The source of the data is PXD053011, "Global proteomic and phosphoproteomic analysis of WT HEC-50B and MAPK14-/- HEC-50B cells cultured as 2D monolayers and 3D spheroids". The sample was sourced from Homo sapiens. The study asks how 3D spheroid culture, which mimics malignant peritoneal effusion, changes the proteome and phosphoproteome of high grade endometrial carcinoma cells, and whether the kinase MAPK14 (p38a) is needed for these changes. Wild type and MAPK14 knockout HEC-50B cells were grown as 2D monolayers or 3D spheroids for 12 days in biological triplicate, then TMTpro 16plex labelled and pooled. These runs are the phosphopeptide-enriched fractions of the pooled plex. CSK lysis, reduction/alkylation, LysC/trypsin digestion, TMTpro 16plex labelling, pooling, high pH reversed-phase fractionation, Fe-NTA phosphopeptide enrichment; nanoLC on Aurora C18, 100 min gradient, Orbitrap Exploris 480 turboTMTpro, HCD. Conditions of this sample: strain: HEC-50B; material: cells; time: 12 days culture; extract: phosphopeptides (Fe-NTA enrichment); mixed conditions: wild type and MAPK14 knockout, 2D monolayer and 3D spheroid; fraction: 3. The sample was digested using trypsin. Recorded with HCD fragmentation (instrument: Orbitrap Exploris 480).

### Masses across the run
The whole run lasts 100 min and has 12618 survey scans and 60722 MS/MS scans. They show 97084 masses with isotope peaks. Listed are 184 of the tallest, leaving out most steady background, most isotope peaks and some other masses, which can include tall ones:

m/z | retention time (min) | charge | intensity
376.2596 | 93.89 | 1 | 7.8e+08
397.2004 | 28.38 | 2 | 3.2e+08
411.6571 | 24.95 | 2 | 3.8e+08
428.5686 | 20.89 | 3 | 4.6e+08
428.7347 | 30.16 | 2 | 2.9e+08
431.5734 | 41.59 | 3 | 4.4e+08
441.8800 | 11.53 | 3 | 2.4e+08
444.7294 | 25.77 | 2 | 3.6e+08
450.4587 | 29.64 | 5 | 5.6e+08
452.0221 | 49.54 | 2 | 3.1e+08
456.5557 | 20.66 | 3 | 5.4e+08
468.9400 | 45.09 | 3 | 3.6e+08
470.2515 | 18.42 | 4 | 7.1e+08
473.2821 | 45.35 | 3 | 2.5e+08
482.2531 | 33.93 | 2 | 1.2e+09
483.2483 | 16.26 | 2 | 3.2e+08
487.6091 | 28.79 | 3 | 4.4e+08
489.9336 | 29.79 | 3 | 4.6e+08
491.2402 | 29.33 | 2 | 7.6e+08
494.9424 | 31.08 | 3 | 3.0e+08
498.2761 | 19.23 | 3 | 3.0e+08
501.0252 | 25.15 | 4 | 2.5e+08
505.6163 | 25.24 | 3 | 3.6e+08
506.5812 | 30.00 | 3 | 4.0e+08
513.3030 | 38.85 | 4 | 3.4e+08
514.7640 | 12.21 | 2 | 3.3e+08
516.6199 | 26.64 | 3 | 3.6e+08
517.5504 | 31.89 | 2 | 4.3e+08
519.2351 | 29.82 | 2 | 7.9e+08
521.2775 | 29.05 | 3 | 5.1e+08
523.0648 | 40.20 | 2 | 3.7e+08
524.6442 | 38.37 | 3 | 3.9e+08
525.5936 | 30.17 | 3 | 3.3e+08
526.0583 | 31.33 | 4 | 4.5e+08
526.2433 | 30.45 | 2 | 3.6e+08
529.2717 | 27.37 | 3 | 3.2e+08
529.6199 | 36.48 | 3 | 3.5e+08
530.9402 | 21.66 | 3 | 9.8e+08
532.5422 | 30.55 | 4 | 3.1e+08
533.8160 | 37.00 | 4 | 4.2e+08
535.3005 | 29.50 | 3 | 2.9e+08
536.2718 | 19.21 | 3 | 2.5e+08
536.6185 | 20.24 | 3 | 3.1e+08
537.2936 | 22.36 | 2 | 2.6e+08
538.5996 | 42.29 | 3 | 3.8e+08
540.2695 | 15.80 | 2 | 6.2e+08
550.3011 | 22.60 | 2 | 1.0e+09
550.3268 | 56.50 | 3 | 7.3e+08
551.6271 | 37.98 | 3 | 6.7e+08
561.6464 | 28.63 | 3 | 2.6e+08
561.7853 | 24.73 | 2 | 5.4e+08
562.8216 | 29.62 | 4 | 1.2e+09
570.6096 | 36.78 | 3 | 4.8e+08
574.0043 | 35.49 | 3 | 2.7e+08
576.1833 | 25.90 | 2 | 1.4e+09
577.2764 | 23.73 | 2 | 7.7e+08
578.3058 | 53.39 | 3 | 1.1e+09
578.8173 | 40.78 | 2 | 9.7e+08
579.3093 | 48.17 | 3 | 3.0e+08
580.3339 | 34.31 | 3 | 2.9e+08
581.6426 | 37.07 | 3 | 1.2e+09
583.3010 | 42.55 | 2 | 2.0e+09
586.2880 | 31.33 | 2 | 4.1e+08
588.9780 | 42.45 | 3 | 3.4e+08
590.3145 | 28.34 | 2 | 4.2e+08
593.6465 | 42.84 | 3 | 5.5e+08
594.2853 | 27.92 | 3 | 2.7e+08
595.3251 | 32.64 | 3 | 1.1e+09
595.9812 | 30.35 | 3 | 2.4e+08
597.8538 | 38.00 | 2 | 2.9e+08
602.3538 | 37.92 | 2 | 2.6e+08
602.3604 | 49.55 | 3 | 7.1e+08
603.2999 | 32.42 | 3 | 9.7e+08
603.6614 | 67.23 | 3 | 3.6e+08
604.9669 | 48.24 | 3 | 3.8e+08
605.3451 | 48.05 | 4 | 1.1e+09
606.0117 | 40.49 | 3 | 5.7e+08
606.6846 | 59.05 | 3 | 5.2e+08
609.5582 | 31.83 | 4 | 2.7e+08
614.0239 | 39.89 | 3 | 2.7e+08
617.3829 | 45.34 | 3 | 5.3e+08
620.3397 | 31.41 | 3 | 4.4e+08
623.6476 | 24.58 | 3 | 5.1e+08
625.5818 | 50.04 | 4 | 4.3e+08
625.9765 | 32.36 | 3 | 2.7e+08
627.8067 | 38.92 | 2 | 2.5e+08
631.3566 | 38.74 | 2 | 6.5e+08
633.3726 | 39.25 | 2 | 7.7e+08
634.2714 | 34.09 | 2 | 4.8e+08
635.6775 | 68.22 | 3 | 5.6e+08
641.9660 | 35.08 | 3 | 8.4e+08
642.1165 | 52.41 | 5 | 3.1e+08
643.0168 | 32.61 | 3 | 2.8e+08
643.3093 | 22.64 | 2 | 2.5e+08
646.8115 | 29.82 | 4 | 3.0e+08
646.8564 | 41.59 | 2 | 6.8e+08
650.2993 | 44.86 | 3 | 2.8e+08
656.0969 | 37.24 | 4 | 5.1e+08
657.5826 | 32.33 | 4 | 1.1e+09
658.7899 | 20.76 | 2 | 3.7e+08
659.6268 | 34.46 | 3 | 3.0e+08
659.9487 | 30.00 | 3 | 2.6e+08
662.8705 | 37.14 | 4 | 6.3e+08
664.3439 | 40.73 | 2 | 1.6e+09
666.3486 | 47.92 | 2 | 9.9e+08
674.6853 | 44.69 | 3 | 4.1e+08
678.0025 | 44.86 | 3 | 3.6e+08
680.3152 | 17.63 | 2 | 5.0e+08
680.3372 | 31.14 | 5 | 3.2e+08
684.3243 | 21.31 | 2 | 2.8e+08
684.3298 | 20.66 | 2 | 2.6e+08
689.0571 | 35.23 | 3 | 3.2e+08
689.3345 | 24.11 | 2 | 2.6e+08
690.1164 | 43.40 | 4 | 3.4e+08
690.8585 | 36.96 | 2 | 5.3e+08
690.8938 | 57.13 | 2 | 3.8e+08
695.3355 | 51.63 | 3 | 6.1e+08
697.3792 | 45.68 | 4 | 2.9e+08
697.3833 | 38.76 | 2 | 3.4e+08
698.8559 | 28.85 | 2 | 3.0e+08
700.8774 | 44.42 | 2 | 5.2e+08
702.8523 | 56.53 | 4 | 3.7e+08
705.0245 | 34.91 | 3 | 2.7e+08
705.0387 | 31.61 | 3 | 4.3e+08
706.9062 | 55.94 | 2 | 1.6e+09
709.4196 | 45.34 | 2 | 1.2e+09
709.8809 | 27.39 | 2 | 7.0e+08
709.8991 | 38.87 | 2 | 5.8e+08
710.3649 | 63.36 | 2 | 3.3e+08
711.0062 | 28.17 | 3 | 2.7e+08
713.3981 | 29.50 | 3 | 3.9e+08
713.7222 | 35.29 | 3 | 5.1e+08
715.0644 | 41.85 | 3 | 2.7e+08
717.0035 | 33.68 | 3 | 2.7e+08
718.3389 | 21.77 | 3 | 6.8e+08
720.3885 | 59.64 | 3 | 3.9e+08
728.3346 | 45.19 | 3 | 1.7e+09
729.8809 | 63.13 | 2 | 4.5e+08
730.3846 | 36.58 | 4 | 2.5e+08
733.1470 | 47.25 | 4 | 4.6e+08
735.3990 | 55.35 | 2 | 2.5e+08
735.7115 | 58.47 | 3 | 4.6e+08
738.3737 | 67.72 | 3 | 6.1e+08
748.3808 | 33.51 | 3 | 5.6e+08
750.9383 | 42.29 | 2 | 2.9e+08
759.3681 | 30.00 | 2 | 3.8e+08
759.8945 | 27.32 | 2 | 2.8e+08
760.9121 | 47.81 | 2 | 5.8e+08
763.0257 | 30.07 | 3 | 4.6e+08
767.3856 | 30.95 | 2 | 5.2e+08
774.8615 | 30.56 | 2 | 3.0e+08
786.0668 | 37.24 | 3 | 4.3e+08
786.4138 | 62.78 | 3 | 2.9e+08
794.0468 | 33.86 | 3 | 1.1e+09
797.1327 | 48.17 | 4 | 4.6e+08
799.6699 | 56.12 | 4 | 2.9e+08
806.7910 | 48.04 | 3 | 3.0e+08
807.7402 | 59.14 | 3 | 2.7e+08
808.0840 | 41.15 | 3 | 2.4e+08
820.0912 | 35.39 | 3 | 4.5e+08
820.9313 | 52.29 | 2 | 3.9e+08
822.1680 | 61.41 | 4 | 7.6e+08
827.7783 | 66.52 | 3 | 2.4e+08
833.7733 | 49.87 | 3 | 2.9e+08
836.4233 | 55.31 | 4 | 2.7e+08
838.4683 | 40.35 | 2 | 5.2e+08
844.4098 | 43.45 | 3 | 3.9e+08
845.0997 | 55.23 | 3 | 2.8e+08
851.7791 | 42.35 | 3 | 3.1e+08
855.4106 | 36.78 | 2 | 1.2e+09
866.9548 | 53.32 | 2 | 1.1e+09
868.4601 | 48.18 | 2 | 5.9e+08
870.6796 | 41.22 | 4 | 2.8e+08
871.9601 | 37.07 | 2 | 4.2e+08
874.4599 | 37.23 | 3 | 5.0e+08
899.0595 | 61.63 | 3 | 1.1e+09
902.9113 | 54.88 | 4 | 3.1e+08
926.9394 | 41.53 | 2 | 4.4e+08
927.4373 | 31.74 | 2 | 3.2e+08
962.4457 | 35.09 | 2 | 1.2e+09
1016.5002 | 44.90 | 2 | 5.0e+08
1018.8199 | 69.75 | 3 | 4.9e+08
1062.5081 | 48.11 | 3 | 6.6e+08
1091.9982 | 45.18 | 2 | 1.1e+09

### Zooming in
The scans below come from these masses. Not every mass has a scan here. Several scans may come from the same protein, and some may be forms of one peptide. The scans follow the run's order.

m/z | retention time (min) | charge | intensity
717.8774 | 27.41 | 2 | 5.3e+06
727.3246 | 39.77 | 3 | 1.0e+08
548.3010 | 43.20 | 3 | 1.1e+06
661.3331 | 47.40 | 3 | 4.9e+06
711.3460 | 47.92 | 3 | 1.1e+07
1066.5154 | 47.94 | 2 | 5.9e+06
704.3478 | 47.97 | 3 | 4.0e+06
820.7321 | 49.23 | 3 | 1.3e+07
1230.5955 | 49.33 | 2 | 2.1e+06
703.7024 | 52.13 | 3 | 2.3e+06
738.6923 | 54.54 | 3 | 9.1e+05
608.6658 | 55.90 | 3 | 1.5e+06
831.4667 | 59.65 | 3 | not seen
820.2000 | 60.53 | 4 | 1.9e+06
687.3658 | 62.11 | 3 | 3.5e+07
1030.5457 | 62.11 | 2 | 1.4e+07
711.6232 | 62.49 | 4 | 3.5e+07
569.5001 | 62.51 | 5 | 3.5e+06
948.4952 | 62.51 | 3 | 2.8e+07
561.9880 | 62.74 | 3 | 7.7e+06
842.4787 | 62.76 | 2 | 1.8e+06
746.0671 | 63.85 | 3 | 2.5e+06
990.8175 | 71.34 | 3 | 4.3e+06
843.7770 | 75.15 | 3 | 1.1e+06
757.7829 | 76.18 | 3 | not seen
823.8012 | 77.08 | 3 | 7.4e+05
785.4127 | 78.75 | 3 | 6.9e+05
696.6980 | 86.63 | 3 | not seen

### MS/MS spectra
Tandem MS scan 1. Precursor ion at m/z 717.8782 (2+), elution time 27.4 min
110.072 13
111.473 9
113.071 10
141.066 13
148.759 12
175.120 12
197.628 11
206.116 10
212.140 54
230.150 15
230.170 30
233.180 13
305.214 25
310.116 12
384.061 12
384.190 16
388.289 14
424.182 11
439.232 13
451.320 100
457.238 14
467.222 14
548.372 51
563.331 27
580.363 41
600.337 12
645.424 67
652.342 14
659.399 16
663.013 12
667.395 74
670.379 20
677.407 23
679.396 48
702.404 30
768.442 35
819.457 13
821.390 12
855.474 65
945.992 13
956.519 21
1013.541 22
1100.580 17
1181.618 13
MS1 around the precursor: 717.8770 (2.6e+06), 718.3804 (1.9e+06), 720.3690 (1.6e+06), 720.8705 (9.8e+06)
Fragment assignments: none
First choice: no confident match

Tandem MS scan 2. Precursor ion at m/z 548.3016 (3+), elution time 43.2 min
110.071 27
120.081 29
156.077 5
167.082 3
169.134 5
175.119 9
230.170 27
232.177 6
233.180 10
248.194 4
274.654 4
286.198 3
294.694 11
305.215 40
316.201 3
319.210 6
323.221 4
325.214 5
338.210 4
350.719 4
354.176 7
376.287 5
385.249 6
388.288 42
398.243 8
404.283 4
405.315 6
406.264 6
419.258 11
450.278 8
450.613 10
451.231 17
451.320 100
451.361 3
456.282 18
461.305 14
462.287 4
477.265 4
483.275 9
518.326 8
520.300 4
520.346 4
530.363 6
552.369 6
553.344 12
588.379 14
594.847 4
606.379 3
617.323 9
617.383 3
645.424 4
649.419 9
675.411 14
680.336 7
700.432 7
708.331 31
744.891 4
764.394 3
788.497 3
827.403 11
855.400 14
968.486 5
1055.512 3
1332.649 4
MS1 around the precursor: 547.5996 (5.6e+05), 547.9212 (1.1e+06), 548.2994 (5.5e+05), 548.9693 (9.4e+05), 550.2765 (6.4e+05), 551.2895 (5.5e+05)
Fragment assignments:
m/z 451.32: y1
m/z 305.22: tag ion
m/z 708.33: b3
m/z 120.08: imm F
m/z 110.07: imm H
m/z 588.38: y2
m/z 855.40: b4
m/z 675.41: y3
m/z 419.26: b1
m/z 827.40: a4
m/z 294.69: y2 2+
m/z 680.34: a3
m/z 968.49: b5
m/z 520.30: a2
m/z 338.21: y3 2+
m/z 788.50: y4
m/z 1055.51: b6
First choice: (tmtpro)-NEC(cam)FLSHK(tmtpro) (very strong, 99%)
From: Albumin (ALB, P02769, Bos taurus), a common contaminant

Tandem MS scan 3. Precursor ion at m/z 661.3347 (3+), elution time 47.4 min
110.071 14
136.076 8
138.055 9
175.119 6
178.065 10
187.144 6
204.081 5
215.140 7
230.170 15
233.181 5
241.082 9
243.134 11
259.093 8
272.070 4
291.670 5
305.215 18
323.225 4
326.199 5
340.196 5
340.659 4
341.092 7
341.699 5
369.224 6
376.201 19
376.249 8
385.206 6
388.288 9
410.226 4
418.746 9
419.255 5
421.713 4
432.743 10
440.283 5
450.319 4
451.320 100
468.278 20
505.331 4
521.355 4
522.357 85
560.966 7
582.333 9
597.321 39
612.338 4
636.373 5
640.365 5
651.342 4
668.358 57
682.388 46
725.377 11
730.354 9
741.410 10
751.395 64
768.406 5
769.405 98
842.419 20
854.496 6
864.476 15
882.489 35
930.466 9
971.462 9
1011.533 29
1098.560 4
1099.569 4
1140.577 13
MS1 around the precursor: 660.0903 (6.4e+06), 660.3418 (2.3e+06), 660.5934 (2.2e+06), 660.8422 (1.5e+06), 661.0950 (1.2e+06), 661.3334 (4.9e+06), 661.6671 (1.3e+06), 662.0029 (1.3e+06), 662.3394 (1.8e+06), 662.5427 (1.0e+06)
Fragment assignments:
m/z 451.32: y1
m/z 769.41: b4
m/z 522.36: y2
m/z 751.40: b4-H2O
m/z 668.36: b3
m/z 682.39: y3
m/z 597.32: b2
m/z 882.49: b5
m/z 1011.53: b6
m/z 468.28: b1
m/z 842.42: y4
m/z 305.22: tag ion
m/z 864.48: b5-H2O
m/z 1140.58: b7
m/z 243.13: int. LE
m/z 741.41: a4
m/z 971.46: y5
m/z 241.08: int. EE-H2O
m/z 136.08: imm Y
m/z 259.09: int. EE
m/z 215.14: int. TL
m/z 854.50: a5
m/z 187.14: int. TL-CO
m/z 640.37: a3
m/z 341.70: y3 2+
m/z 440.28: a1
m/z 421.71: y4 2+
m/z 505.33: y2-NH3
First choice: (tmtpro)-YEATLEEC(cam)C(cam)AK(tmtpro) (very strong, 99%)
From: Albumin (ALB, P02769, Bos taurus), a common contaminant

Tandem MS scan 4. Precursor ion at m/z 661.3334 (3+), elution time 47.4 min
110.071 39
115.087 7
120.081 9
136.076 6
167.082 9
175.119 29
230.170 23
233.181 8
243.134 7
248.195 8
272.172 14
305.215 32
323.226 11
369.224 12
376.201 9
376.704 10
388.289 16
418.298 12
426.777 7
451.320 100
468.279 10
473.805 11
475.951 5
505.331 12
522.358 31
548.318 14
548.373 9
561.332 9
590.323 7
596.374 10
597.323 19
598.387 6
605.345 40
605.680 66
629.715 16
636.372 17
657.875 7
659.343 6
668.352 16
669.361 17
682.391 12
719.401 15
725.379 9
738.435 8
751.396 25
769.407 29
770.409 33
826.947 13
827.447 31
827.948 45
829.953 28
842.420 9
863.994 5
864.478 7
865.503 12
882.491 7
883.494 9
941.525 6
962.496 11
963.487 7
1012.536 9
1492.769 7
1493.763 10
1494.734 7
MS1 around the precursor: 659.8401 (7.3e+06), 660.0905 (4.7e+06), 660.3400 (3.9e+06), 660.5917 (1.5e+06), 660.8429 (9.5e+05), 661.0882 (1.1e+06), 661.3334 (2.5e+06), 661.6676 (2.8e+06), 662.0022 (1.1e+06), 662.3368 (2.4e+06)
Same precursor as scan 3 and at about the same time. The peaks in common include that scan's b2, b3, b4, b5, y1, y2, y3 and y4.
Fragment assignments:
m/z 451.32: y1
m/z 305.22: tag ion
m/z 522.36: y2
m/z 769.41: b4
m/z 751.40: b4-H2O
m/z 597.32: b2
m/z 668.35: b3
m/z 505.33: y2-NH3
m/z 682.39: y3
m/z 468.28: b1
m/z 842.42: y4
m/z 882.49: b5
m/z 864.48: b5-H2O
m/z 136.08: imm Y
First choice: (tmtpro)-YEATLEEC(cam)C(cam)AK(tmtpro) (very strong, 99%)
From: Albumin (ALB, P02769, Bos taurus), a common contaminant

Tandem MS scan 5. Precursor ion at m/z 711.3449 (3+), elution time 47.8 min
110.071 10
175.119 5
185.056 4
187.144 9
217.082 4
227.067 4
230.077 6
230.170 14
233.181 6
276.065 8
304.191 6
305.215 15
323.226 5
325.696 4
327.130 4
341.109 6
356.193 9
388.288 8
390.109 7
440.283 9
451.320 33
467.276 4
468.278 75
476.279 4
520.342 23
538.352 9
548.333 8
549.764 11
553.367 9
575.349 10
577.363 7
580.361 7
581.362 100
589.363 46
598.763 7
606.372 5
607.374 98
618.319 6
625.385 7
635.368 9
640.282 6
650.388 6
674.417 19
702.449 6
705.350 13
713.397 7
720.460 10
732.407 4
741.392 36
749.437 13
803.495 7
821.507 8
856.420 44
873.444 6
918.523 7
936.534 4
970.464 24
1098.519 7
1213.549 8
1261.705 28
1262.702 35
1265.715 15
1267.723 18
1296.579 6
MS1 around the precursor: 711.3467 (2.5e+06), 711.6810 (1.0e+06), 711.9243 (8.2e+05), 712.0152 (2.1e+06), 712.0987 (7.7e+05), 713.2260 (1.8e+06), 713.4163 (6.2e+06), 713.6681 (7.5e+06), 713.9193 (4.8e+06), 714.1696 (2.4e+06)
Fragment assignments:
m/z 581.36: b2
m/z 607.37: y3-H3PO4
m/z 468.28: b1
m/z 856.42: b4
m/z 741.39: b3
m/z 451.32: y1
m/z 970.46: b5
m/z 520.34: y2-H3PO4
m/z 305.22: tag ion
m/z 705.35: y3
m/z 720.46: y4-H3PO4
m/z 440.28: a1
m/z 553.37: a2
m/z 1213.55: b7
m/z 821.51: y5-H3PO4
m/z 276.07: int. C(cam)D
m/z 390.11: int. C(cam)DN
m/z 1098.52: b6
m/z 713.40: a3
m/z 1296.58: b8-H2O
m/z 304.19: y3-H3PO4 2+
m/z 230.08: int. DN
m/z 618.32: y2
m/z 936.53: y6-H3PO4
m/z 217.08: int. DT
First choice: (tmtpro)-YIC(cam)DNQDTISS(ph)K(tmtpro) (strong, 90%) / (tmtpro)-YIC(cam)DNQDTIS(ph)SK(tmtpro) (very weak, 5%)
Positional isomers that this scan does not fully resolve.
From: Albumin (ALB, P02769, Bos taurus), a common contaminant

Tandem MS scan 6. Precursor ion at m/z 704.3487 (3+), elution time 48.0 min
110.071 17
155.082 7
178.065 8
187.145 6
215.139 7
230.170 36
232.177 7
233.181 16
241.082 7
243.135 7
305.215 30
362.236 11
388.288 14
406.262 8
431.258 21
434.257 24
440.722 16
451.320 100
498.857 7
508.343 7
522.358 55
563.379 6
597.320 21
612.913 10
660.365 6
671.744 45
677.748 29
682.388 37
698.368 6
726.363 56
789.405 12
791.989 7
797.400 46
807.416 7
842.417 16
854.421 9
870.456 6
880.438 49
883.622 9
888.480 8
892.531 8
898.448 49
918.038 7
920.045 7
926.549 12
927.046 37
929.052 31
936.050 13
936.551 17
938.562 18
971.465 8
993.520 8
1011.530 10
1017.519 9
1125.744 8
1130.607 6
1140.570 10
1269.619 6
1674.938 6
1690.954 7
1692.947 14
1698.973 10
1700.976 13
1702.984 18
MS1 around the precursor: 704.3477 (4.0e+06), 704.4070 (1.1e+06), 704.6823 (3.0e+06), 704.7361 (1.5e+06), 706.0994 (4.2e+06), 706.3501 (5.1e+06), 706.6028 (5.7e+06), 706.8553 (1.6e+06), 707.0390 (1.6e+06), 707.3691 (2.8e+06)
Against scan 3, this peptide measures about 129.04 Da heavier. Shared peaks include that scan's y1, y2, y3, y4 and y5. Moved by the same mass: scan 3's b1 to 597.32 (b2 here), b2 to 726.36 (b3 here), b3 to 797.40 (b4 here), b4 to 898.45 (b5 here), b5 to 1011.53 (b6 here).
Fragment assignments:
m/z 451.32: y1
m/z 726.36: b3
m/z 522.36: y2
m/z 880.44: b5-H2O
m/z 898.45: b5
m/z 797.40: b4
m/z 682.39: y3
m/z 305.22: tag ion
m/z 434.26: b1
m/z 597.32: b2
m/z 842.42: y4
m/z 1011.53: b6
m/z 1140.57: b7
m/z 993.52: b6-H2O
m/z 971.47: y5
m/z 406.26: a1
m/z 215.14: int. TL
m/z 243.14: int. LE
m/z 870.46: a5
m/z 1269.62: b8
m/z 698.37: a3
m/z 187.15: int. TL-CO
First choice: (tmtpro)-EYEATLEEC(cam)C(cam)AK(tmtpro) (very strong, 99%)
From: Albumin (ALB, P02769, Bos taurus), a common contaminant

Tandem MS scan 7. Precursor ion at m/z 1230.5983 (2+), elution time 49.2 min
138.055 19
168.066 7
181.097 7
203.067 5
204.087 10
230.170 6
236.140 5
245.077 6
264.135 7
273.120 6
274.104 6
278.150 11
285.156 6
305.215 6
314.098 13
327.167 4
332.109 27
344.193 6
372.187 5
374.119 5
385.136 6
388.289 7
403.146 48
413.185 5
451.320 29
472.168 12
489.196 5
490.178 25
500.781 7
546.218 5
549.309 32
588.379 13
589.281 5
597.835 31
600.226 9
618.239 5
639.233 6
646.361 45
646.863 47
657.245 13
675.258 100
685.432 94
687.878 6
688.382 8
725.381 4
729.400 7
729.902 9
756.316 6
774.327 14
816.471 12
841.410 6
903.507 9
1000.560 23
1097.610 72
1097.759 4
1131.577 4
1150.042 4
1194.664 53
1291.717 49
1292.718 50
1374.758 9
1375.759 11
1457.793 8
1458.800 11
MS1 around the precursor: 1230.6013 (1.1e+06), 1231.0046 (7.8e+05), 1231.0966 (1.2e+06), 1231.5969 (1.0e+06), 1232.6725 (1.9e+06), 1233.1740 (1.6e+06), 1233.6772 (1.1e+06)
Fragment assignments:
m/z 675.26: b7
m/z 685.43: y3
m/z 1097.61: y7
m/z 1194.66: y8
m/z 1292.72: y9 isotope
m/z 1291.72: y9
m/z 403.15: b4
m/z 451.32: y1
m/z 332.11: b3
m/z 490.18: b5
m/z 1000.56: y6
m/z 774.33: b8
m/z 314.10: b3-H2O
m/z 657.25: b7-H2O
m/z 588.38: y2
m/z 816.47: y4
m/z 472.17: b5-H2O
m/z 1375.76: y10-H3PO4 isotope
m/z 903.51: y5
m/z 1374.76: y10-H3PO4
m/z 600.23: b6-H2O
m/z 688.38: y10-H3PO4 2+ isotope
m/z 756.32: b8-H2O
m/z 273.12: int. SQG
m/z 285.16: int. QGV
m/z 305.22: tag ion
m/z 274.10: int. SDA
m/z 385.14: b4-H2O
m/z 687.88: y10-H3PO4 2+
m/z 618.24: b6
m/z 203.07: int. SD
m/z 372.19: int. SQGV
m/z 413.19: int. PPSM
First choice: (ac)-SSDASQGVITT(ph)PPPPSMPHK(tmtpro) (very strong, 98%)
From: Gamma-adducin (ADD3, Q9UEY8)

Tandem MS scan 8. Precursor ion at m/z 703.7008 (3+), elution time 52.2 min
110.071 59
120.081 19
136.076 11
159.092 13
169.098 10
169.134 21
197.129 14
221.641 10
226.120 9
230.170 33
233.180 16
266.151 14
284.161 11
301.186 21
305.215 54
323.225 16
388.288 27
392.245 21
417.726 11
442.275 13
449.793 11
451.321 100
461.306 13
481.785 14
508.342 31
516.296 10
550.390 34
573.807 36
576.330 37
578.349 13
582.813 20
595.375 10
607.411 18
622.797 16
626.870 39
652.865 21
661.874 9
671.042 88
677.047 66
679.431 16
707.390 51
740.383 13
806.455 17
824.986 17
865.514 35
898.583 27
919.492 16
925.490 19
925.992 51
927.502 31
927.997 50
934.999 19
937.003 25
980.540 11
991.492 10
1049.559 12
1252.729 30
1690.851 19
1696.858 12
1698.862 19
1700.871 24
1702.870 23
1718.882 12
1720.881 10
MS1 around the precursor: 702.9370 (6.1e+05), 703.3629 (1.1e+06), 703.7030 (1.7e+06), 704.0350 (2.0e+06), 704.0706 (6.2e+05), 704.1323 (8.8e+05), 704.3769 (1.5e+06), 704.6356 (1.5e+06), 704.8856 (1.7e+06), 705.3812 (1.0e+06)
Fragment assignments:
m/z 451.32: y1
m/z 671.04: prec-H3PO4 3+
m/z 305.22: tag ion
m/z 707.39: b4
m/z 573.81: b8-H3PO4 2+
m/z 865.51: y4
m/z 550.39: y2
m/z 392.25: b1
m/z 652.87: y8-H3PO4 2+
m/z 806.46: b5
m/z 679.43: y3
m/z 622.80: b8 2+
m/z 481.79: b6 2+
m/z 578.35: b3
m/z 159.09: imm W
m/z 1049.56: y6-H3PO4
m/z 980.54: y5
m/z 516.30: b7-H3PO4 2+
First choice: (tmtpro)-SSVEVRS(ph)DWEVK(tmtpro) (very strong, 99%)
From: Eukaryotic translation initiation factor 3 subunit D (EIF3D, O15371)

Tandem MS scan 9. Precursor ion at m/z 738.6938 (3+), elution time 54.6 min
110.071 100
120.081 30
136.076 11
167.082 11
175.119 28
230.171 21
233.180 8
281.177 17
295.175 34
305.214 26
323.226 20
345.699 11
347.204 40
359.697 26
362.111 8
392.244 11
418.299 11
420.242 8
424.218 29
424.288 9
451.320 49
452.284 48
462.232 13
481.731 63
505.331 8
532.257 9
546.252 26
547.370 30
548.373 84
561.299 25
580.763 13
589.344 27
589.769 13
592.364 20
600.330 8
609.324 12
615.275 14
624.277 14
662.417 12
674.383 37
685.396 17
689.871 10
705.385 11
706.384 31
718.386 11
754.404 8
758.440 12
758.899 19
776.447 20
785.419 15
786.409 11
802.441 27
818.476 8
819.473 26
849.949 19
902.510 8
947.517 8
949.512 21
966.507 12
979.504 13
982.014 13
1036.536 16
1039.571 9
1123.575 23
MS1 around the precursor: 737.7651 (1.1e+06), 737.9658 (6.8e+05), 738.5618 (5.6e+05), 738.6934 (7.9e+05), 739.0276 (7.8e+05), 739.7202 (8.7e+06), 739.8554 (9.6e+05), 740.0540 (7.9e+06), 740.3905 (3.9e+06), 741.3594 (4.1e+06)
Fragment assignments:
m/z 110.07: imm H
m/z 481.73: b5 2+
m/z 452.28: b1
m/z 347.20: y3
m/z 674.38: y6
m/z 295.18: b2 2+
m/z 120.08: imm F
m/z 424.22: b4 2+
m/z 175.12: y1
m/z 802.44: y7
m/z 589.34: b2
m/z 546.25: b6 2+
m/z 305.21: tag ion
m/z 359.70: b3 2+
m/z 561.30: y5
m/z 1123.58: y10
m/z 949.51: y8
m/z 1036.54: y9
m/z 785.42: y7-NH3
m/z 624.28: b8-H2O 2+
m/z 589.77: b7 2+
m/z 580.76: b7-H2O 2+
m/z 462.23: y4
m/z 718.39: b3
m/z 424.29: a1
First choice: (tmtpro)-FHEEDESSFQLVDTAR (very strong, 99%)
From: Eukaryotic translation initiation factor 3 subunit D (EIF3D, O15371)

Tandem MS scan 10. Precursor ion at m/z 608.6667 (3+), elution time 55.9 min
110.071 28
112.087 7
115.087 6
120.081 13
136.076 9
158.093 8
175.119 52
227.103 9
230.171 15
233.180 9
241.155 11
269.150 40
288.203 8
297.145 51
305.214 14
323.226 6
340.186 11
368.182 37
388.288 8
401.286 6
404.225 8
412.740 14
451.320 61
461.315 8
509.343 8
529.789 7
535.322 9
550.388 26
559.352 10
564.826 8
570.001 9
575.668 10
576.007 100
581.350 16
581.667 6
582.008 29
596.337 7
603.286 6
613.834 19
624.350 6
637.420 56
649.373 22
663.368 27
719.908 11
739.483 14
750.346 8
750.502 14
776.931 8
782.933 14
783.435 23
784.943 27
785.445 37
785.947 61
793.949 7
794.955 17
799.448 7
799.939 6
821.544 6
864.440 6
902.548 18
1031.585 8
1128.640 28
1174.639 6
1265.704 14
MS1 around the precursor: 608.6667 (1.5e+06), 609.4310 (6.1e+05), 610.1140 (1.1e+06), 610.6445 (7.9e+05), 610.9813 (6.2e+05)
Fragment assignments:
m/z 576.01: prec-H3PO4 3+
m/z 175.12: y1
m/z 110.07: imm H
m/z 1128.64: y10-H3PO4
m/z 663.37: b9-H3PO4 2+
m/z 613.83: b8-H3PO4 2+
m/z 902.55: y8-H3PO4
m/z 581.35: b2-NH3
m/z 305.21: tag ion
m/z 739.48: y7-H3PO4
m/z 1265.70: y11-H3PO4
m/z 412.74: b4 2+
m/z 719.91: b10-H3PO4 2+
m/z 136.08: imm Y
m/z 404.23: b4-NH3 2+
m/z 1031.59: y9-H3PO4
m/z 288.20: y2
m/z 564.83: y10-H3PO4 2+
m/z 158.09: y1-NH3
m/z 461.32: b1
m/z 112.09: imm R-NH3
m/z 529.79: b6 2+
m/z 401.29: y3
First choice: (tmtpro)-RHPEYAVS(ph)VLLR (very strong, 99%)
From: Albumin (ALB, P02769, Bos taurus), a common contaminant

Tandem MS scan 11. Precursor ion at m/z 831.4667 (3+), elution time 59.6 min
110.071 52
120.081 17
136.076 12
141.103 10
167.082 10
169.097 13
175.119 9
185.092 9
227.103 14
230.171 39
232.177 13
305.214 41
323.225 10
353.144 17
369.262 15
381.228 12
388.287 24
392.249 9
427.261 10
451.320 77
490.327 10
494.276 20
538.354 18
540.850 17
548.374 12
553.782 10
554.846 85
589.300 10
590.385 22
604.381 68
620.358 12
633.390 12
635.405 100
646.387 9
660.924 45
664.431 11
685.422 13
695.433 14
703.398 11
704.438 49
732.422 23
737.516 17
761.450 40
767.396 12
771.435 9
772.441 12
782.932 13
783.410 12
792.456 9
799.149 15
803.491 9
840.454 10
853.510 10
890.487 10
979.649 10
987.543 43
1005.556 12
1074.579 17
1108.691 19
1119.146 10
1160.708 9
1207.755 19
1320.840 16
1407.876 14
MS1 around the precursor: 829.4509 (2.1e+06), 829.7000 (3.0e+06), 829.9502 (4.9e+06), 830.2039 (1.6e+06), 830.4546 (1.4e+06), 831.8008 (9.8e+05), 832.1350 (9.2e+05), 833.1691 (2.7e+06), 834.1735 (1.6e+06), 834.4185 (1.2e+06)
Fragment assignments:
m/z 635.41: y3
m/z 554.85: b4 2+
m/z 451.32: y1
m/z 604.38: b5 2+
m/z 704.44: b7 2+
m/z 660.92: b6 2+
m/z 987.54: y7-H3PO4
m/z 305.21: tag ion
m/z 761.45: y5-H3PO4
m/z 494.28: y7-H3PO4 2+
m/z 1207.76: b5
m/z 1108.69: b4
m/z 538.35: y2
m/z 1074.58: y8-H3PO4
m/z 737.52: b1
m/z 1320.84: b6
m/z 369.26: b1 2+
m/z 1407.88: b7
m/z 227.10: int. PE
m/z 695.43: b7-H2O 2+
m/z 381.23: y5-H3PO4 2+
m/z 167.08: int. SP-H2O
m/z 490.33: b3 2+
m/z 890.49: y6-H3PO4
m/z 979.65: b3
m/z 185.09: int. SP
First choice: (tmtpro)-K(tmtpro)IEEVLSPEGS(ph)PSK(tmtpro) (very strong, 99%)
From: Gamma-adducin (ADD3, Q9UEY8)

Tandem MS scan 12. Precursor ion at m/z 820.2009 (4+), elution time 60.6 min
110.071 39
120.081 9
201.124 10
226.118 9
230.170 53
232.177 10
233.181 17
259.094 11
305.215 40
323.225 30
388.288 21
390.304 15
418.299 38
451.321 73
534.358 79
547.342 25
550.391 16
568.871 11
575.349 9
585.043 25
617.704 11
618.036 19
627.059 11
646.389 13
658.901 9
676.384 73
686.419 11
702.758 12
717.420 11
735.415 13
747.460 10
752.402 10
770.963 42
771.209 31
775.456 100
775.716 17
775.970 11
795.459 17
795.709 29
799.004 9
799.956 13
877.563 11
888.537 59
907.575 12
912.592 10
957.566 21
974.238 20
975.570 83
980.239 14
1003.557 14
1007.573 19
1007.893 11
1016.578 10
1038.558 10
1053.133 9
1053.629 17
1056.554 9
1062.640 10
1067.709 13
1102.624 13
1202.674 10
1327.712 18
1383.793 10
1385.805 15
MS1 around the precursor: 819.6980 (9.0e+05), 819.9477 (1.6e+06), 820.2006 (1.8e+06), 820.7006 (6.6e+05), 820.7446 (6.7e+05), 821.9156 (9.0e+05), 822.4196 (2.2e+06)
Fragment assignments:
m/z 775.46: b4
m/z 975.57: b6
m/z 534.36: y4 2+
m/z 451.32: y1
m/z 676.38: b3
m/z 888.54: b5
m/z 305.22: tag ion
m/z 418.30: b1
m/z 547.34: b2
m/z 957.57: b6-H2O
m/z 618.04: y8 3+ isotope
m/z 1327.71: b10-H3PO4
m/z 390.30: a1
m/z 1067.71: y4
m/z 568.87: y5-H3PO4 2+
m/z 259.09: int. EE
m/z 617.70: y8 3+
m/z 747.46: a4
m/z 201.12: int. LS
First choice: (tmtpro)-IEEVLSPEGS(ph)PSK(tmtpro)S(ph)PSK(tmtpro)K(tmtpro) isolated at M+2 (moderate, 80%) / (tmtpro)-IEEVLSPEGSPS(ph)K(tmtpro)S(ph)PSK(tmtpro)K(tmtpro) isolated at M+2 (very weak, 10%)
Positional isomers that this scan does not fully resolve.
From: Gamma-adducin (ADD3, Q9UEY8)

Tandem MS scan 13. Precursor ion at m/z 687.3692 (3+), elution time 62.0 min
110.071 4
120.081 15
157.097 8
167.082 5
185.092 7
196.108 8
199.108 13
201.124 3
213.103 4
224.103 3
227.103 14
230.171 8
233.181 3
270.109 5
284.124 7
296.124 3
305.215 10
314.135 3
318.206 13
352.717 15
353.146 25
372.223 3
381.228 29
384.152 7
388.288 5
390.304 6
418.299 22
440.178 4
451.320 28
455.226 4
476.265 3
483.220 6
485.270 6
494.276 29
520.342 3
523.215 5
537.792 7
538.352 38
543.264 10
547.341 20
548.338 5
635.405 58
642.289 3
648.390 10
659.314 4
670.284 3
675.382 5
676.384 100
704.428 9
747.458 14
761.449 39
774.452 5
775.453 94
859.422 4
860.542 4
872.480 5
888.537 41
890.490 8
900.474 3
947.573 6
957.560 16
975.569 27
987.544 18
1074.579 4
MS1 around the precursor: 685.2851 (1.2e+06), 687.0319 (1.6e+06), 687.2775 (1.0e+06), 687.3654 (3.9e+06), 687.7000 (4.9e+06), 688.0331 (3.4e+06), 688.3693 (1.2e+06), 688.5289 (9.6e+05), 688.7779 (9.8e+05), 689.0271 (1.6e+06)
Compared with scan 11, the neutral mass is about 432.29 Da lighter. Recurring here: that scan's y1, y2 and y3. Moved by the same mass: that scan's b4 to 676.38 (b3 here), b5 to 775.45 (b4 here), b6 to 888.54 (b5 here), b7 to 975.57 (b6 here).
Fragment assignments:
m/z 676.38: b3
m/z 775.45: b4
m/z 635.41: y3
m/z 888.54: b5
m/z 761.45: y5-H3PO4
m/z 538.35: y2
m/z 494.28: y7-H3PO4 2+
m/z 381.23: y5-H3PO4 2+
m/z 451.32: y1
m/z 975.57: b6
m/z 418.30: b1
m/z 547.34: b2
m/z 987.54: y7-H3PO4
m/z 957.56: b6-H2O
m/z 352.72: y4-H3PO4 2+
m/z 227.10: int. PE
m/z 747.46: a4
m/z 199.11: int. PE-CO
m/z 318.21: y3 2+
m/z 648.39: a3
m/z 305.22: tag ion
m/z 543.26: y7 2+
m/z 704.43: y4-H3PO4
m/z 890.49: y6-H3PO4
m/z 157.10: int. SP-CO
m/z 537.79: y8-H3PO4 2+
m/z 185.09: int. SP
m/z 284.12: int. PEG
m/z 390.30: a1
m/z 947.57: a6
m/z 167.08: int. SP-H2O
m/z 1074.58: y8-H3PO4
m/z 860.54: a5
m/z 859.42: y5
m/z 520.34: y2-H2O
m/z 201.12: int. LS
m/z 314.14: int. SPE
m/z 296.12: int. SPE-H2O
First choice: (tmtpro)-IEEVLSPEGS(ph)PSK(tmtpro) (very strong, 99%)
From: Gamma-adducin (ADD3, Q9UEY8)

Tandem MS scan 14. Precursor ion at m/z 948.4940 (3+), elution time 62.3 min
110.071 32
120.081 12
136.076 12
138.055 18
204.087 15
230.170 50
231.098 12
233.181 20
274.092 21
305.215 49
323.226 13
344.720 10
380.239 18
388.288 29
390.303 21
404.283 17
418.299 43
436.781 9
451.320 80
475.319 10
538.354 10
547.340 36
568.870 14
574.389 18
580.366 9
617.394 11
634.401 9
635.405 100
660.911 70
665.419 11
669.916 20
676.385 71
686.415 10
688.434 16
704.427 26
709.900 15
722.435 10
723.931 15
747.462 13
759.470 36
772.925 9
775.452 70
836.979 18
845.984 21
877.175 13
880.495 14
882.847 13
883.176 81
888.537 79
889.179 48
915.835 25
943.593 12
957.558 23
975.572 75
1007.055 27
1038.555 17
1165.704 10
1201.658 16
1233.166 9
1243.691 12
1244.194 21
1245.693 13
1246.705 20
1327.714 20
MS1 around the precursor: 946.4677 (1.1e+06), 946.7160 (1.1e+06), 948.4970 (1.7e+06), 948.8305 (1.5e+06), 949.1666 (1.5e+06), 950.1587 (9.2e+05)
Against scan 13, the neutral mass is about 783.37 Da heavier. Recurring here: scan 13's b2, b3, b4, b5, b6, y1, y2 and y3. Moved by the same mass, divided by the ion's charge: scan 13's y3 2+ to 709.90 (y7 2+ here).
Fragment assignments:
m/z 635.41: y3
m/z 451.32: y1
m/z 888.54: b5
m/z 975.57: b6
m/z 676.39: b3
m/z 660.91: y7-H3PO4 2+
m/z 775.45: b4
m/z 305.22: tag ion
m/z 418.30: b1
m/z 547.34: b2
m/z 704.43: y4-H3PO4
m/z 915.84: prec-H3PO4 3+
m/z 957.56: b6-H2O
m/z 390.30: a1
m/z 1327.71: b10-H3PO4
m/z 1201.66: b8
m/z 709.90: y7 2+
m/z 568.87: y5-H3PO4 2+
m/z 747.46: a4
m/z 617.39: y3-H2O
m/z 538.35: y2
m/z 772.93: y9-H3PO4 2+
First choice: (tmtpro)-IEEVLSPEGS(ph)PSK(tmtpro)S(ph)PSK(tmtpro) (strong, 90%) / (tmtpro)-IEEVLSPEGS(ph)PS(ph)K(tmtpro)SPSK(tmtpro) (very weak, 10%)
Positional isomers that this scan does not fully resolve.
From: Gamma-adducin (ADD3, Q9UEY8)

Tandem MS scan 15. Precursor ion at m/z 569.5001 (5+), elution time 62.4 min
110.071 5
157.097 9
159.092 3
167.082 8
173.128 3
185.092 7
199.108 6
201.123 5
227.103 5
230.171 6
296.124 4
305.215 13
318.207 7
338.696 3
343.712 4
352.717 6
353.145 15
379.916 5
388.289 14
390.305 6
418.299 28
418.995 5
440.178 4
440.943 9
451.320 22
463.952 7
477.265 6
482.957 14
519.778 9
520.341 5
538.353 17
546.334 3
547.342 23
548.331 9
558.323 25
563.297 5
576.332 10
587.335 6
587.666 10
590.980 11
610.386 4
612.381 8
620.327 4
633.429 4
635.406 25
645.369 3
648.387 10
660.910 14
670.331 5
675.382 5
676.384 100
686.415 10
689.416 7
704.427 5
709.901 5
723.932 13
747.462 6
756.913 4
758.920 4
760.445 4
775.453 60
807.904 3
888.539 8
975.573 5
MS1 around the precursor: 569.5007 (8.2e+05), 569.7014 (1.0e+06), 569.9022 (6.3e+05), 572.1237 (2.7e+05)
Same neutral mass as scan 14, in a different charge state and at about the same time. Recurring here: scan 14's b3, b4, b5, b6, y1, y2, y3 and y7 2+.
Fragment assignments:
m/z 676.38: b3
m/z 775.45: b4
m/z 418.30: b1
m/z 635.41: y3
m/z 547.34: b2
m/z 451.32: y1
m/z 538.35: y2
m/z 660.91: y7-H3PO4 2+
m/z 305.22: tag ion
m/z 648.39: a3
m/z 157.10: int. SP-CO
m/z 167.08: int. SP-H2O
m/z 612.38: y6-H3PO4 2+
m/z 888.54: b5
m/z 318.21: y3 2+
m/z 185.09: int. SP
m/z 199.11: int. PE-CO
m/z 390.31: a1
m/z 747.46: a4
m/z 352.72: y4-H3PO4 2+
m/z 227.10: int. PE
m/z 709.90: y7 2+
m/z 975.57: b6
m/z 201.12: int. LS
m/z 520.34: y2-H2O
m/z 704.43: y4-H3PO4
m/z 173.13: int. LS-CO
First choice: (tmtpro)-IEEVLSPEGS(ph)PSK(tmtpro)S(ph)PSK(tmtpro) (strong, 85%) / (tmtpro)-IEEVLS(ph)PEGSPSK(tmtpro)S(ph)PSK(tmtpro) (very weak, 10%)
Positional isomers that this scan does not fully resolve.
From: Gamma-adducin (ADD3, Q9UEY8)

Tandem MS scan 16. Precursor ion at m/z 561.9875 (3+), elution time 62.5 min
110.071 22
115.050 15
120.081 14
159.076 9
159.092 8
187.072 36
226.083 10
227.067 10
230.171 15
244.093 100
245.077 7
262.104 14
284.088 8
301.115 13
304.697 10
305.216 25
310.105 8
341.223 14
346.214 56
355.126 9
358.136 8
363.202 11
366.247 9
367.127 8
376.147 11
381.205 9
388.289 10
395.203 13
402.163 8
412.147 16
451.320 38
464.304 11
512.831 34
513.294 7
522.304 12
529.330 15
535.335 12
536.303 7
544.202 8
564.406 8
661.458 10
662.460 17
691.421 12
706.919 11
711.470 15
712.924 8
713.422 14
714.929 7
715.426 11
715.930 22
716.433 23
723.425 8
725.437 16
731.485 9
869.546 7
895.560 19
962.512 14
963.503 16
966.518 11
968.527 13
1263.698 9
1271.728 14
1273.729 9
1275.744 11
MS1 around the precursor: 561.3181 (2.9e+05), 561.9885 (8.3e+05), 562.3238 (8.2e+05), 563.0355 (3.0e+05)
Fragment assignments:
m/z 346.21: b3-H3PO4 2+
m/z 451.32: y1
m/z 305.22: tag ion
m/z 895.56: y5
m/z 529.33: prec-H3PO4 3+
m/z 711.47: y3
m/z 120.08: imm F
m/z 395.20: b3 2+
m/z 691.42: b3-H3PO4
m/z 304.70: b2 2+
m/z 564.41: y2
First choice: (tmtpro)-FRT(ph)PSFLK(tmtpro) (very strong, 98%)
From: Gamma-adducin (ADD3, Q9UEY8) (or a close relative)

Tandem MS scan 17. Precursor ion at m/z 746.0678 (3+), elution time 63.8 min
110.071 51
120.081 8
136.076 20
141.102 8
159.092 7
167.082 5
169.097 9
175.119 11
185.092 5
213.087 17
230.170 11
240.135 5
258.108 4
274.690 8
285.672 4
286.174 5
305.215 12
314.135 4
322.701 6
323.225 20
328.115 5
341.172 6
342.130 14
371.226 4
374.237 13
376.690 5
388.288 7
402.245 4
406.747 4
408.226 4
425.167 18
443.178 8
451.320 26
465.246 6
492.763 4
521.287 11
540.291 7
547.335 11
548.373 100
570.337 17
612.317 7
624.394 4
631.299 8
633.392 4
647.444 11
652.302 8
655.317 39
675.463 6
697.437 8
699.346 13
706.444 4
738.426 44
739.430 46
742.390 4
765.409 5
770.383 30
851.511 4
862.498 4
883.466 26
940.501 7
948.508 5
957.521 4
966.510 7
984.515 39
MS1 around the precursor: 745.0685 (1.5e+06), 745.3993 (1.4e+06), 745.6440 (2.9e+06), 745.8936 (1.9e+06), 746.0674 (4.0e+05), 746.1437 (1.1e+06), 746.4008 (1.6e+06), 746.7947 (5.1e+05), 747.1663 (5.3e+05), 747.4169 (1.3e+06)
Fragment assignments:
m/z 548.37: y2
m/z 984.52: b6
m/z 770.38: b4
m/z 883.47: b5
m/z 451.32: y1
m/z 136.08: imm Y
m/z 342.13: int. PDE
m/z 699.35: b3
m/z 305.22: tag ion
m/z 647.44: y3
m/z 120.08: imm F
m/z 274.69: y2 2+
m/z 443.18: int. TPDE
m/z 612.32: b2
m/z 966.51: b6-H2O
m/z 465.25: b1
m/z 286.17: int. ALT
m/z 742.39: a4
m/z 314.14: int. TPD
First choice: (tmtpro)-C(cam)FSALTPDETYVPK(tmtpro) (very strong, 99%)
From: Albumin (ALB, P02769, Bos taurus), a common contaminant

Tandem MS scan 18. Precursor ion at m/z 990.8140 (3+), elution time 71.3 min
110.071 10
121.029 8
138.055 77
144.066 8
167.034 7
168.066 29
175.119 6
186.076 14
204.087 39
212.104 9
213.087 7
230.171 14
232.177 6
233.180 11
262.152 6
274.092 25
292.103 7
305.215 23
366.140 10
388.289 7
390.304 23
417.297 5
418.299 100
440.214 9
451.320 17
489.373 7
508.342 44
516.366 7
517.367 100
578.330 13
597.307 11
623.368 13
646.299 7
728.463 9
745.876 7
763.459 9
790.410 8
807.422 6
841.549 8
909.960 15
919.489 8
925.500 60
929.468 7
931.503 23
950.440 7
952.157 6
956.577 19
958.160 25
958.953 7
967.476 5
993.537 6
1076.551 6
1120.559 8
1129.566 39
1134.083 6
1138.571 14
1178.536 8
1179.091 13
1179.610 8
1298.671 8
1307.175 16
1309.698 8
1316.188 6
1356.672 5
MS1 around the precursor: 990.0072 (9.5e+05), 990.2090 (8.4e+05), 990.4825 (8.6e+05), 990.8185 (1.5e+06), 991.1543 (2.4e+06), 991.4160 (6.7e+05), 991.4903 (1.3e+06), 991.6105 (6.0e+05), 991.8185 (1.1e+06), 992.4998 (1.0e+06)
Fragment assignments:
m/z 418.30: b1
m/z 517.37: b2
m/z 508.34: y2
m/z 958.16: prec-H3PO4 3+
m/z 390.30: a1
m/z 305.22: tag ion
m/z 956.58: b6
m/z 451.32: y1
m/z 623.37: y3
m/z 597.31: y8-H3PO4 2+
m/z 440.21: int. PNID
m/z 728.46: b4
m/z 841.55: b5
m/z 958.95: y15-H3PO4 2+
m/z 489.37: a2
m/z 646.30: y8 2+
m/z 807.42: y5-H3PO4
First choice: (tmtpro)-IVPNIDAGS(ph)IISDTERS(ph)DDGK(tmtpro) (weak, 55%) / (tmtpro)-IVPNIDAGSIIS(ph)DTERS(ph)DDGK(tmtpro) (very weak, 25%) / (tmtpro)-IVPNIDAGS(ph)IISDT(ph)ERSDDGK(tmtpro) (very weak, 15%)
Positional isomers that this scan does not fully resolve.
From: Neurobeachin (NBEA, Q8NFP9)

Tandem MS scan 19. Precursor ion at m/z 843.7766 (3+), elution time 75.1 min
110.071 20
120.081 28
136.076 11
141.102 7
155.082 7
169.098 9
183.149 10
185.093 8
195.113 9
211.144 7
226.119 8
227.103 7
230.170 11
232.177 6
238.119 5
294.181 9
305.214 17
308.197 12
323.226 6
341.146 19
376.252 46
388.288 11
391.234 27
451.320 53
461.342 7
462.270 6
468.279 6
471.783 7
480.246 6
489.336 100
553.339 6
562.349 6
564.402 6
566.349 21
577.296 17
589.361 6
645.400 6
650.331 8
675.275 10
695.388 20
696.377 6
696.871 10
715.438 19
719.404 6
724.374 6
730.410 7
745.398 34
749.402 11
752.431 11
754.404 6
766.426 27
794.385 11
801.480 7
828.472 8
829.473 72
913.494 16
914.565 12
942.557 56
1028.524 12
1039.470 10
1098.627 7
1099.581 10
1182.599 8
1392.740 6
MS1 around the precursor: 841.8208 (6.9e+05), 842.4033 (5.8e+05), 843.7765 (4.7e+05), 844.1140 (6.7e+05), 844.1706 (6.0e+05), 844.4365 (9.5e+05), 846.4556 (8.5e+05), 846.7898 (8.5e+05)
Fragment assignments:
m/z 489.34: b2
m/z 829.47: b5
m/z 942.56: b6
m/z 451.32: y1
m/z 376.25: b1
m/z 745.40: y11-H3PO4 2+
m/z 120.08: imm F
m/z 766.43: y4
m/z 566.35: y2
m/z 695.39: y3
m/z 715.44: b4
m/z 341.15: int. PEN
m/z 305.21: tag ion
m/z 913.49: y5
m/z 308.20: int. LPP
m/z 914.57: a6
m/z 1028.52: y6
m/z 794.39: y11 2+
m/z 749.40: y4-NH3
m/z 183.15: int. IP-CO
m/z 675.28: int. PPLT(ph)AD
m/z 696.87: y10-H3PO4 2+
m/z 195.11: int. PP
m/z 1182.60: y8-H3PO4
m/z 801.48: a5
m/z 227.10: int. PE
m/z 211.14: int. IP
m/z 461.34: a2
m/z 1392.74: y10-H3PO4
First choice: (tmtpro)-AIPENLPPLT(ph)ADFAEDK(tmtpro) (very strong, 99%)
From: Albumin (ALB, P02769, Bos taurus), a common contaminant

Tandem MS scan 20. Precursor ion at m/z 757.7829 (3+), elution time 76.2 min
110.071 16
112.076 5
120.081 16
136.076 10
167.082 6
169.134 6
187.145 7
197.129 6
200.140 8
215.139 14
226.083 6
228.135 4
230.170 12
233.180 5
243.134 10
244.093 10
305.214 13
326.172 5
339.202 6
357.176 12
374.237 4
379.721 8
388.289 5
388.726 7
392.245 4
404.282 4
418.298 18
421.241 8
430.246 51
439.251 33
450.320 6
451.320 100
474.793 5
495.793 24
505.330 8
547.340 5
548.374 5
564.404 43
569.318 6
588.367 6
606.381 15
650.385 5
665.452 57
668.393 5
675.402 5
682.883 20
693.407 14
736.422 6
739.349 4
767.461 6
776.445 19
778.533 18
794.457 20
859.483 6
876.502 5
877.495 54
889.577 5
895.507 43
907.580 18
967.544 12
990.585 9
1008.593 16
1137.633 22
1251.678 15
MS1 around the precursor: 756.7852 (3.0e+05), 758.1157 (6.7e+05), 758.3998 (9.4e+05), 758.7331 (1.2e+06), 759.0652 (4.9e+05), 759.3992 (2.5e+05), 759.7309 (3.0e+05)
Fragment assignments:
m/z 451.32: y1
m/z 665.45: y3
m/z 877.50: b6-H2O
m/z 564.40: y2
m/z 895.51: b6
m/z 1137.63: b8
m/z 794.46: b5
m/z 776.45: b5-H2O
m/z 418.30: b1
m/z 907.58: y5
m/z 778.53: y4
m/z 1008.59: b7
m/z 1251.68: b9
m/z 606.38: b3
m/z 693.41: b4
m/z 215.14: int. TI
m/z 305.21: tag ion
m/z 357.18: int. IEN
m/z 243.13: int. IE
m/z 244.09: int. EN
m/z 990.59: b7-H2O
m/z 505.33: b2
m/z 200.14: int. NI-CO
m/z 187.15: int. TI-CO
m/z 197.13: int. TI-H2O
m/z 226.08: int. EN-H2O
m/z 588.37: b3-H2O
m/z 889.58: y5-H2O
m/z 675.40: b4-H2O
m/z 228.14: int. NI
First choice: (tmtpro)-LSTSTTIENIEITIK(tmtpro) (very strong, 99%)
From: Gamma-adducin (ADD3, Q9UEY8)

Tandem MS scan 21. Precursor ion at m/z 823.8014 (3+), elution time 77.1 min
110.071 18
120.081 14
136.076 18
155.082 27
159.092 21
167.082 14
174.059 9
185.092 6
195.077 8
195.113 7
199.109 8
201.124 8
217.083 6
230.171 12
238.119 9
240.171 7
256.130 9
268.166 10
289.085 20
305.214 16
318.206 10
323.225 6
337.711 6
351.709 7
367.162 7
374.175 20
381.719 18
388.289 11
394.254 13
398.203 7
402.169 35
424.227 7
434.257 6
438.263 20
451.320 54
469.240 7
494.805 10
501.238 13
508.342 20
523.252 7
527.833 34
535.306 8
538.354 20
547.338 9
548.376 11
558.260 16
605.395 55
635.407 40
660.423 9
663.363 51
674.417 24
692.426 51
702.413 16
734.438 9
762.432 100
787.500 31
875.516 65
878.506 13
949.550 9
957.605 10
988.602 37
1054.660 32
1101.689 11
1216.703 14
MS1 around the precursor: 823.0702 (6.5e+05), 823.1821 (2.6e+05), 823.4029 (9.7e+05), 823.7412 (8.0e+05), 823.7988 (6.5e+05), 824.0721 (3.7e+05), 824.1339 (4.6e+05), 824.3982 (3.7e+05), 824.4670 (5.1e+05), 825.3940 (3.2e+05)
Fragment assignments:
m/z 762.43: b4
m/z 875.52: b5
m/z 605.40: y3
m/z 451.32: y1
m/z 663.36: b3
m/z 988.60: b6
m/z 527.83: y8-H3PO4 2+
m/z 1054.66: y8-H3PO4
m/z 787.50: y5-H3PO4
m/z 155.08: int. PG
m/z 674.42: y4-H3PO4
m/z 508.34: y2
m/z 305.21: tag ion
m/z 1216.70: b8
m/z 394.25: y5-H3PO4 2+
m/z 1101.69: b7
m/z 268.17: int. PGI
m/z 957.61: y7-H3PO4
m/z 256.13: int. TPG
m/z 734.44: a4
m/z 238.12: int. TPG-H2O
m/z 199.11: int. TP
m/z 535.31: b2
m/z 337.71: y4-H3PO4 2+
m/z 217.08: int. DT
m/z 434.26: b1
First choice: (tmtpro)-ETQVILLDTPGIIS(ph)PGK(tmtpro) (very strong, 99%)
From: GTPase Era, mitochondrial (ERAL1, O75616)

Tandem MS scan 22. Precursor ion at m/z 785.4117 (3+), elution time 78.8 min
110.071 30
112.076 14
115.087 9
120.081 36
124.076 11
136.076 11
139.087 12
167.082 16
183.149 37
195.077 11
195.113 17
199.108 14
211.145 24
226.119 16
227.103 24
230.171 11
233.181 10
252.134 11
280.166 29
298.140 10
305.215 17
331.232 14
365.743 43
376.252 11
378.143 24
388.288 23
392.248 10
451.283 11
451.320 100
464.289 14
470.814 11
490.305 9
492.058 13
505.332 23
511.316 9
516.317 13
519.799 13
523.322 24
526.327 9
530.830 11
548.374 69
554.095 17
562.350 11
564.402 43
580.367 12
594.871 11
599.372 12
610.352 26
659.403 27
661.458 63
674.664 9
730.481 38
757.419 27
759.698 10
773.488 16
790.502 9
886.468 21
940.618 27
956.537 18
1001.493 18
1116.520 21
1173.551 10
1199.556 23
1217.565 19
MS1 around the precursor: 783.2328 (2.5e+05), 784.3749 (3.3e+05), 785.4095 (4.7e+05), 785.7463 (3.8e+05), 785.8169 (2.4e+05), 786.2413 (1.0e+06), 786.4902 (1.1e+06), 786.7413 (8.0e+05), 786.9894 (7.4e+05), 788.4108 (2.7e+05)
Fragment assignments:
m/z 451.32: y1
m/z 661.46: y3
m/z 365.74: y4-H3PO4 2+
m/z 564.40: y2
m/z 730.48: y4-H3PO4
m/z 183.15: int. PL-CO
m/z 120.08: imm F
m/z 940.62: y6-H3PO4
m/z 757.42: b4
m/z 610.35: b3
m/z 523.32: b2
m/z 378.14: int. PLS(ph)
m/z 211.15: int. PL
m/z 1199.56: b8-H2O
m/z 886.47: b5
m/z 1116.52: b7
m/z 1217.57: b8
m/z 1001.49: b6
m/z 305.22: tag ion
m/z 331.23: y3 2+
m/z 519.80: y6 2+
m/z 470.81: y6-H3PO4 2+
m/z 376.25: b1
First choice: (tmtpro)-AFSFEDDTVPLS(ph)PLK(tmtpro) (very strong, 99%)
From: Gamma-adducin (ADD3, Q9UEY8)

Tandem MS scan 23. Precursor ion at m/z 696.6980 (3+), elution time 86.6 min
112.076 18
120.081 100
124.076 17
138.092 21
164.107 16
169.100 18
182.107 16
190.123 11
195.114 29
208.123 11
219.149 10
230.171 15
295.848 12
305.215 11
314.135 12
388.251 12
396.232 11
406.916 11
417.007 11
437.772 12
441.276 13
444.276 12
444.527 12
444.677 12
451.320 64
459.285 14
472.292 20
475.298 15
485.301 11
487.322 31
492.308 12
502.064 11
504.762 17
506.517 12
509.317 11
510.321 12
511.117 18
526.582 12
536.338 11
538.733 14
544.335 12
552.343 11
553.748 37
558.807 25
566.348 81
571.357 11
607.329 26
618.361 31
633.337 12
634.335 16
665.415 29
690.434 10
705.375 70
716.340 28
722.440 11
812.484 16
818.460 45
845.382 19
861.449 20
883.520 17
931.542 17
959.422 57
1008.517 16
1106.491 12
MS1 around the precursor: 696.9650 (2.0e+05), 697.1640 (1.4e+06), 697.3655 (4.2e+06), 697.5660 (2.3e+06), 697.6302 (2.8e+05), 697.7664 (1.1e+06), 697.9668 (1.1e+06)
Fragment assignments:
m/z 120.08: imm F
m/z 566.35: y2
m/z 451.32: y1
m/z 959.42: b5
m/z 618.36: b3-H3PO4
m/z 487.32: b2-H3PO4
m/z 665.42: y3
m/z 716.34: b3
m/z 861.45: b5-H3PO4
m/z 845.38: b4
m/z 883.52: y5
m/z 812.48: y4
m/z 1008.52: b6-H3PO4
m/z 1106.49: b6
m/z 305.22: tag ion
First choice: (tmtpro)-T(ph)VMENFVAFVDK(tmtpro) (very strong, 99%)
From: Albumin (ALB, P02769, Bos taurus), a common contaminant

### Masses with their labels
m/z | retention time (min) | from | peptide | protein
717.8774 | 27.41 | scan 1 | not assigned | -
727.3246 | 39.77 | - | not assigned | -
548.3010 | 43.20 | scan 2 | (tmtpro)-NEC(cam)FLSHK(tmtpro) | ALB of Bos taurus, a contaminant
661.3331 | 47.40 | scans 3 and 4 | (tmtpro)-YEATLEEC(cam)C(cam)AK(tmtpro) | ALB of Bos taurus, a contaminant
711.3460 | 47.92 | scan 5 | (tmtpro)-YIC(cam)DNQDTISS(ph)K(tmtpro) (site uncertain) | ALB of Bos taurus, a contaminant
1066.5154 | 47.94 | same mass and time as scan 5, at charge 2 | (tmtpro)-YIC(cam)DNQDTISS(ph)K(tmtpro) (site uncertain) | ALB of Bos taurus, a contaminant
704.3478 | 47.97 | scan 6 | (tmtpro)-EYEATLEEC(cam)C(cam)AK(tmtpro) | ALB of Bos taurus, a contaminant
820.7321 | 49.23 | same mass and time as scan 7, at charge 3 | (ac)-SSDASQGVITT(ph)PPPPSMPHK(tmtpro) | ADD3
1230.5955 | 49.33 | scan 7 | (ac)-SSDASQGVITT(ph)PPPPSMPHK(tmtpro) | ADD3
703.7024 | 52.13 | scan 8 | (tmtpro)-SSVEVRS(ph)DWEVK(tmtpro) | EIF3D
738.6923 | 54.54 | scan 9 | (tmtpro)-FHEEDESSFQLVDTAR | EIF3D
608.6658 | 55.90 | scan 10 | (tmtpro)-RHPEYAVS(ph)VLLR | ALB of Bos taurus, a contaminant
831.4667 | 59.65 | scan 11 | (tmtpro)-K(tmtpro)IEEVLSPEGS(ph)PSK(tmtpro) | ADD3
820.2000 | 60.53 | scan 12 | (tmtpro)-IEEVLSPEGS(ph)PSK(tmtpro)S(ph)PSK(tmtpro)K(tmtpro) isolated at M+2 (site uncertain) | ADD3
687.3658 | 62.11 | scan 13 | (tmtpro)-IEEVLSPEGS(ph)PSK(tmtpro) | ADD3
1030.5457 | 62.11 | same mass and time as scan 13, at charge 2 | (tmtpro)-IEEVLSPEGS(ph)PSK(tmtpro) | ADD3
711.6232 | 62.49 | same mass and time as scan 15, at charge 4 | (tmtpro)-IEEVLSPEGS(ph)PSK(tmtpro)S(ph)PSK(tmtpro) (site uncertain) | ADD3
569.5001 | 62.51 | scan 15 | (tmtpro)-IEEVLSPEGS(ph)PSK(tmtpro)S(ph)PSK(tmtpro) (site uncertain) | ADD3
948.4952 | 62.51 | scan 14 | (tmtpro)-IEEVLSPEGS(ph)PSK(tmtpro)S(ph)PSK(tmtpro) (site uncertain) | ADD3
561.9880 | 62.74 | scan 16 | (tmtpro)-FRT(ph)PSFLK(tmtpro) | ADD3 (or a close relative)
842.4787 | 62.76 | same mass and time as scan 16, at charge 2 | (tmtpro)-FRT(ph)PSFLK(tmtpro) | ADD3 (or a close relative)
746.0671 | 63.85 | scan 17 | (tmtpro)-C(cam)FSALTPDETYVPK(tmtpro) | ALB of Bos taurus, a contaminant
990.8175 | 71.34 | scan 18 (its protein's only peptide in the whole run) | (tmtpro)-IVPNIDAGS(ph)IISDTERS(ph)DDGK(tmtpro) (site uncertain) | NBEA (rests on one peptide)
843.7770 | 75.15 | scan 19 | (tmtpro)-AIPENLPPLT(ph)ADFAEDK(tmtpro) | ALB of Bos taurus, a contaminant
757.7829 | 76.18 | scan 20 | (tmtpro)-LSTSTTIENIEITIK(tmtpro) | ADD3
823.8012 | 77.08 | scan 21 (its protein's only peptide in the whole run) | (tmtpro)-ETQVILLDTPGIIS(ph)PGK(tmtpro) | ERAL1 (rests on one peptide)
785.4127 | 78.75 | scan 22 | (tmtpro)-AFSFEDDTVPLS(ph)PLK(tmtpro) | ADD3
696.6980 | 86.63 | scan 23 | (tmtpro)-T(ph)VMENFVAFVDK(tmtpro) | ALB of Bos taurus, a contaminant

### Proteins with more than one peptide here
- Scans 2, 3, 4, 5, 6, 10, 17, 19 and 23: 8 peptides of Albumin (ALB, P02769, Bos taurus), a common contaminant. These scans cover residues 123-130, 286-297, 320-336, 360-371, 375-386, 510-523 and 569-580 of its 607 residues.
- Scans 7, 11, 12, 13, 14, 15, 16, 20 and 22: 8 peptides of Gamma-adducin (ADD3, Q9UEY8). These scans cover residues 2-21, 412-426, 649-663, 667-685 and 689-696 of its 706 residues. 1 of the peptides could also come from a close relative.
- Scans 8 and 9: 2 peptides of Eukaryotic translation initiation factor 3 subunit D (EIF3D, O15371). These scans cover residues 72-87 and 160-171 of its 548 residues.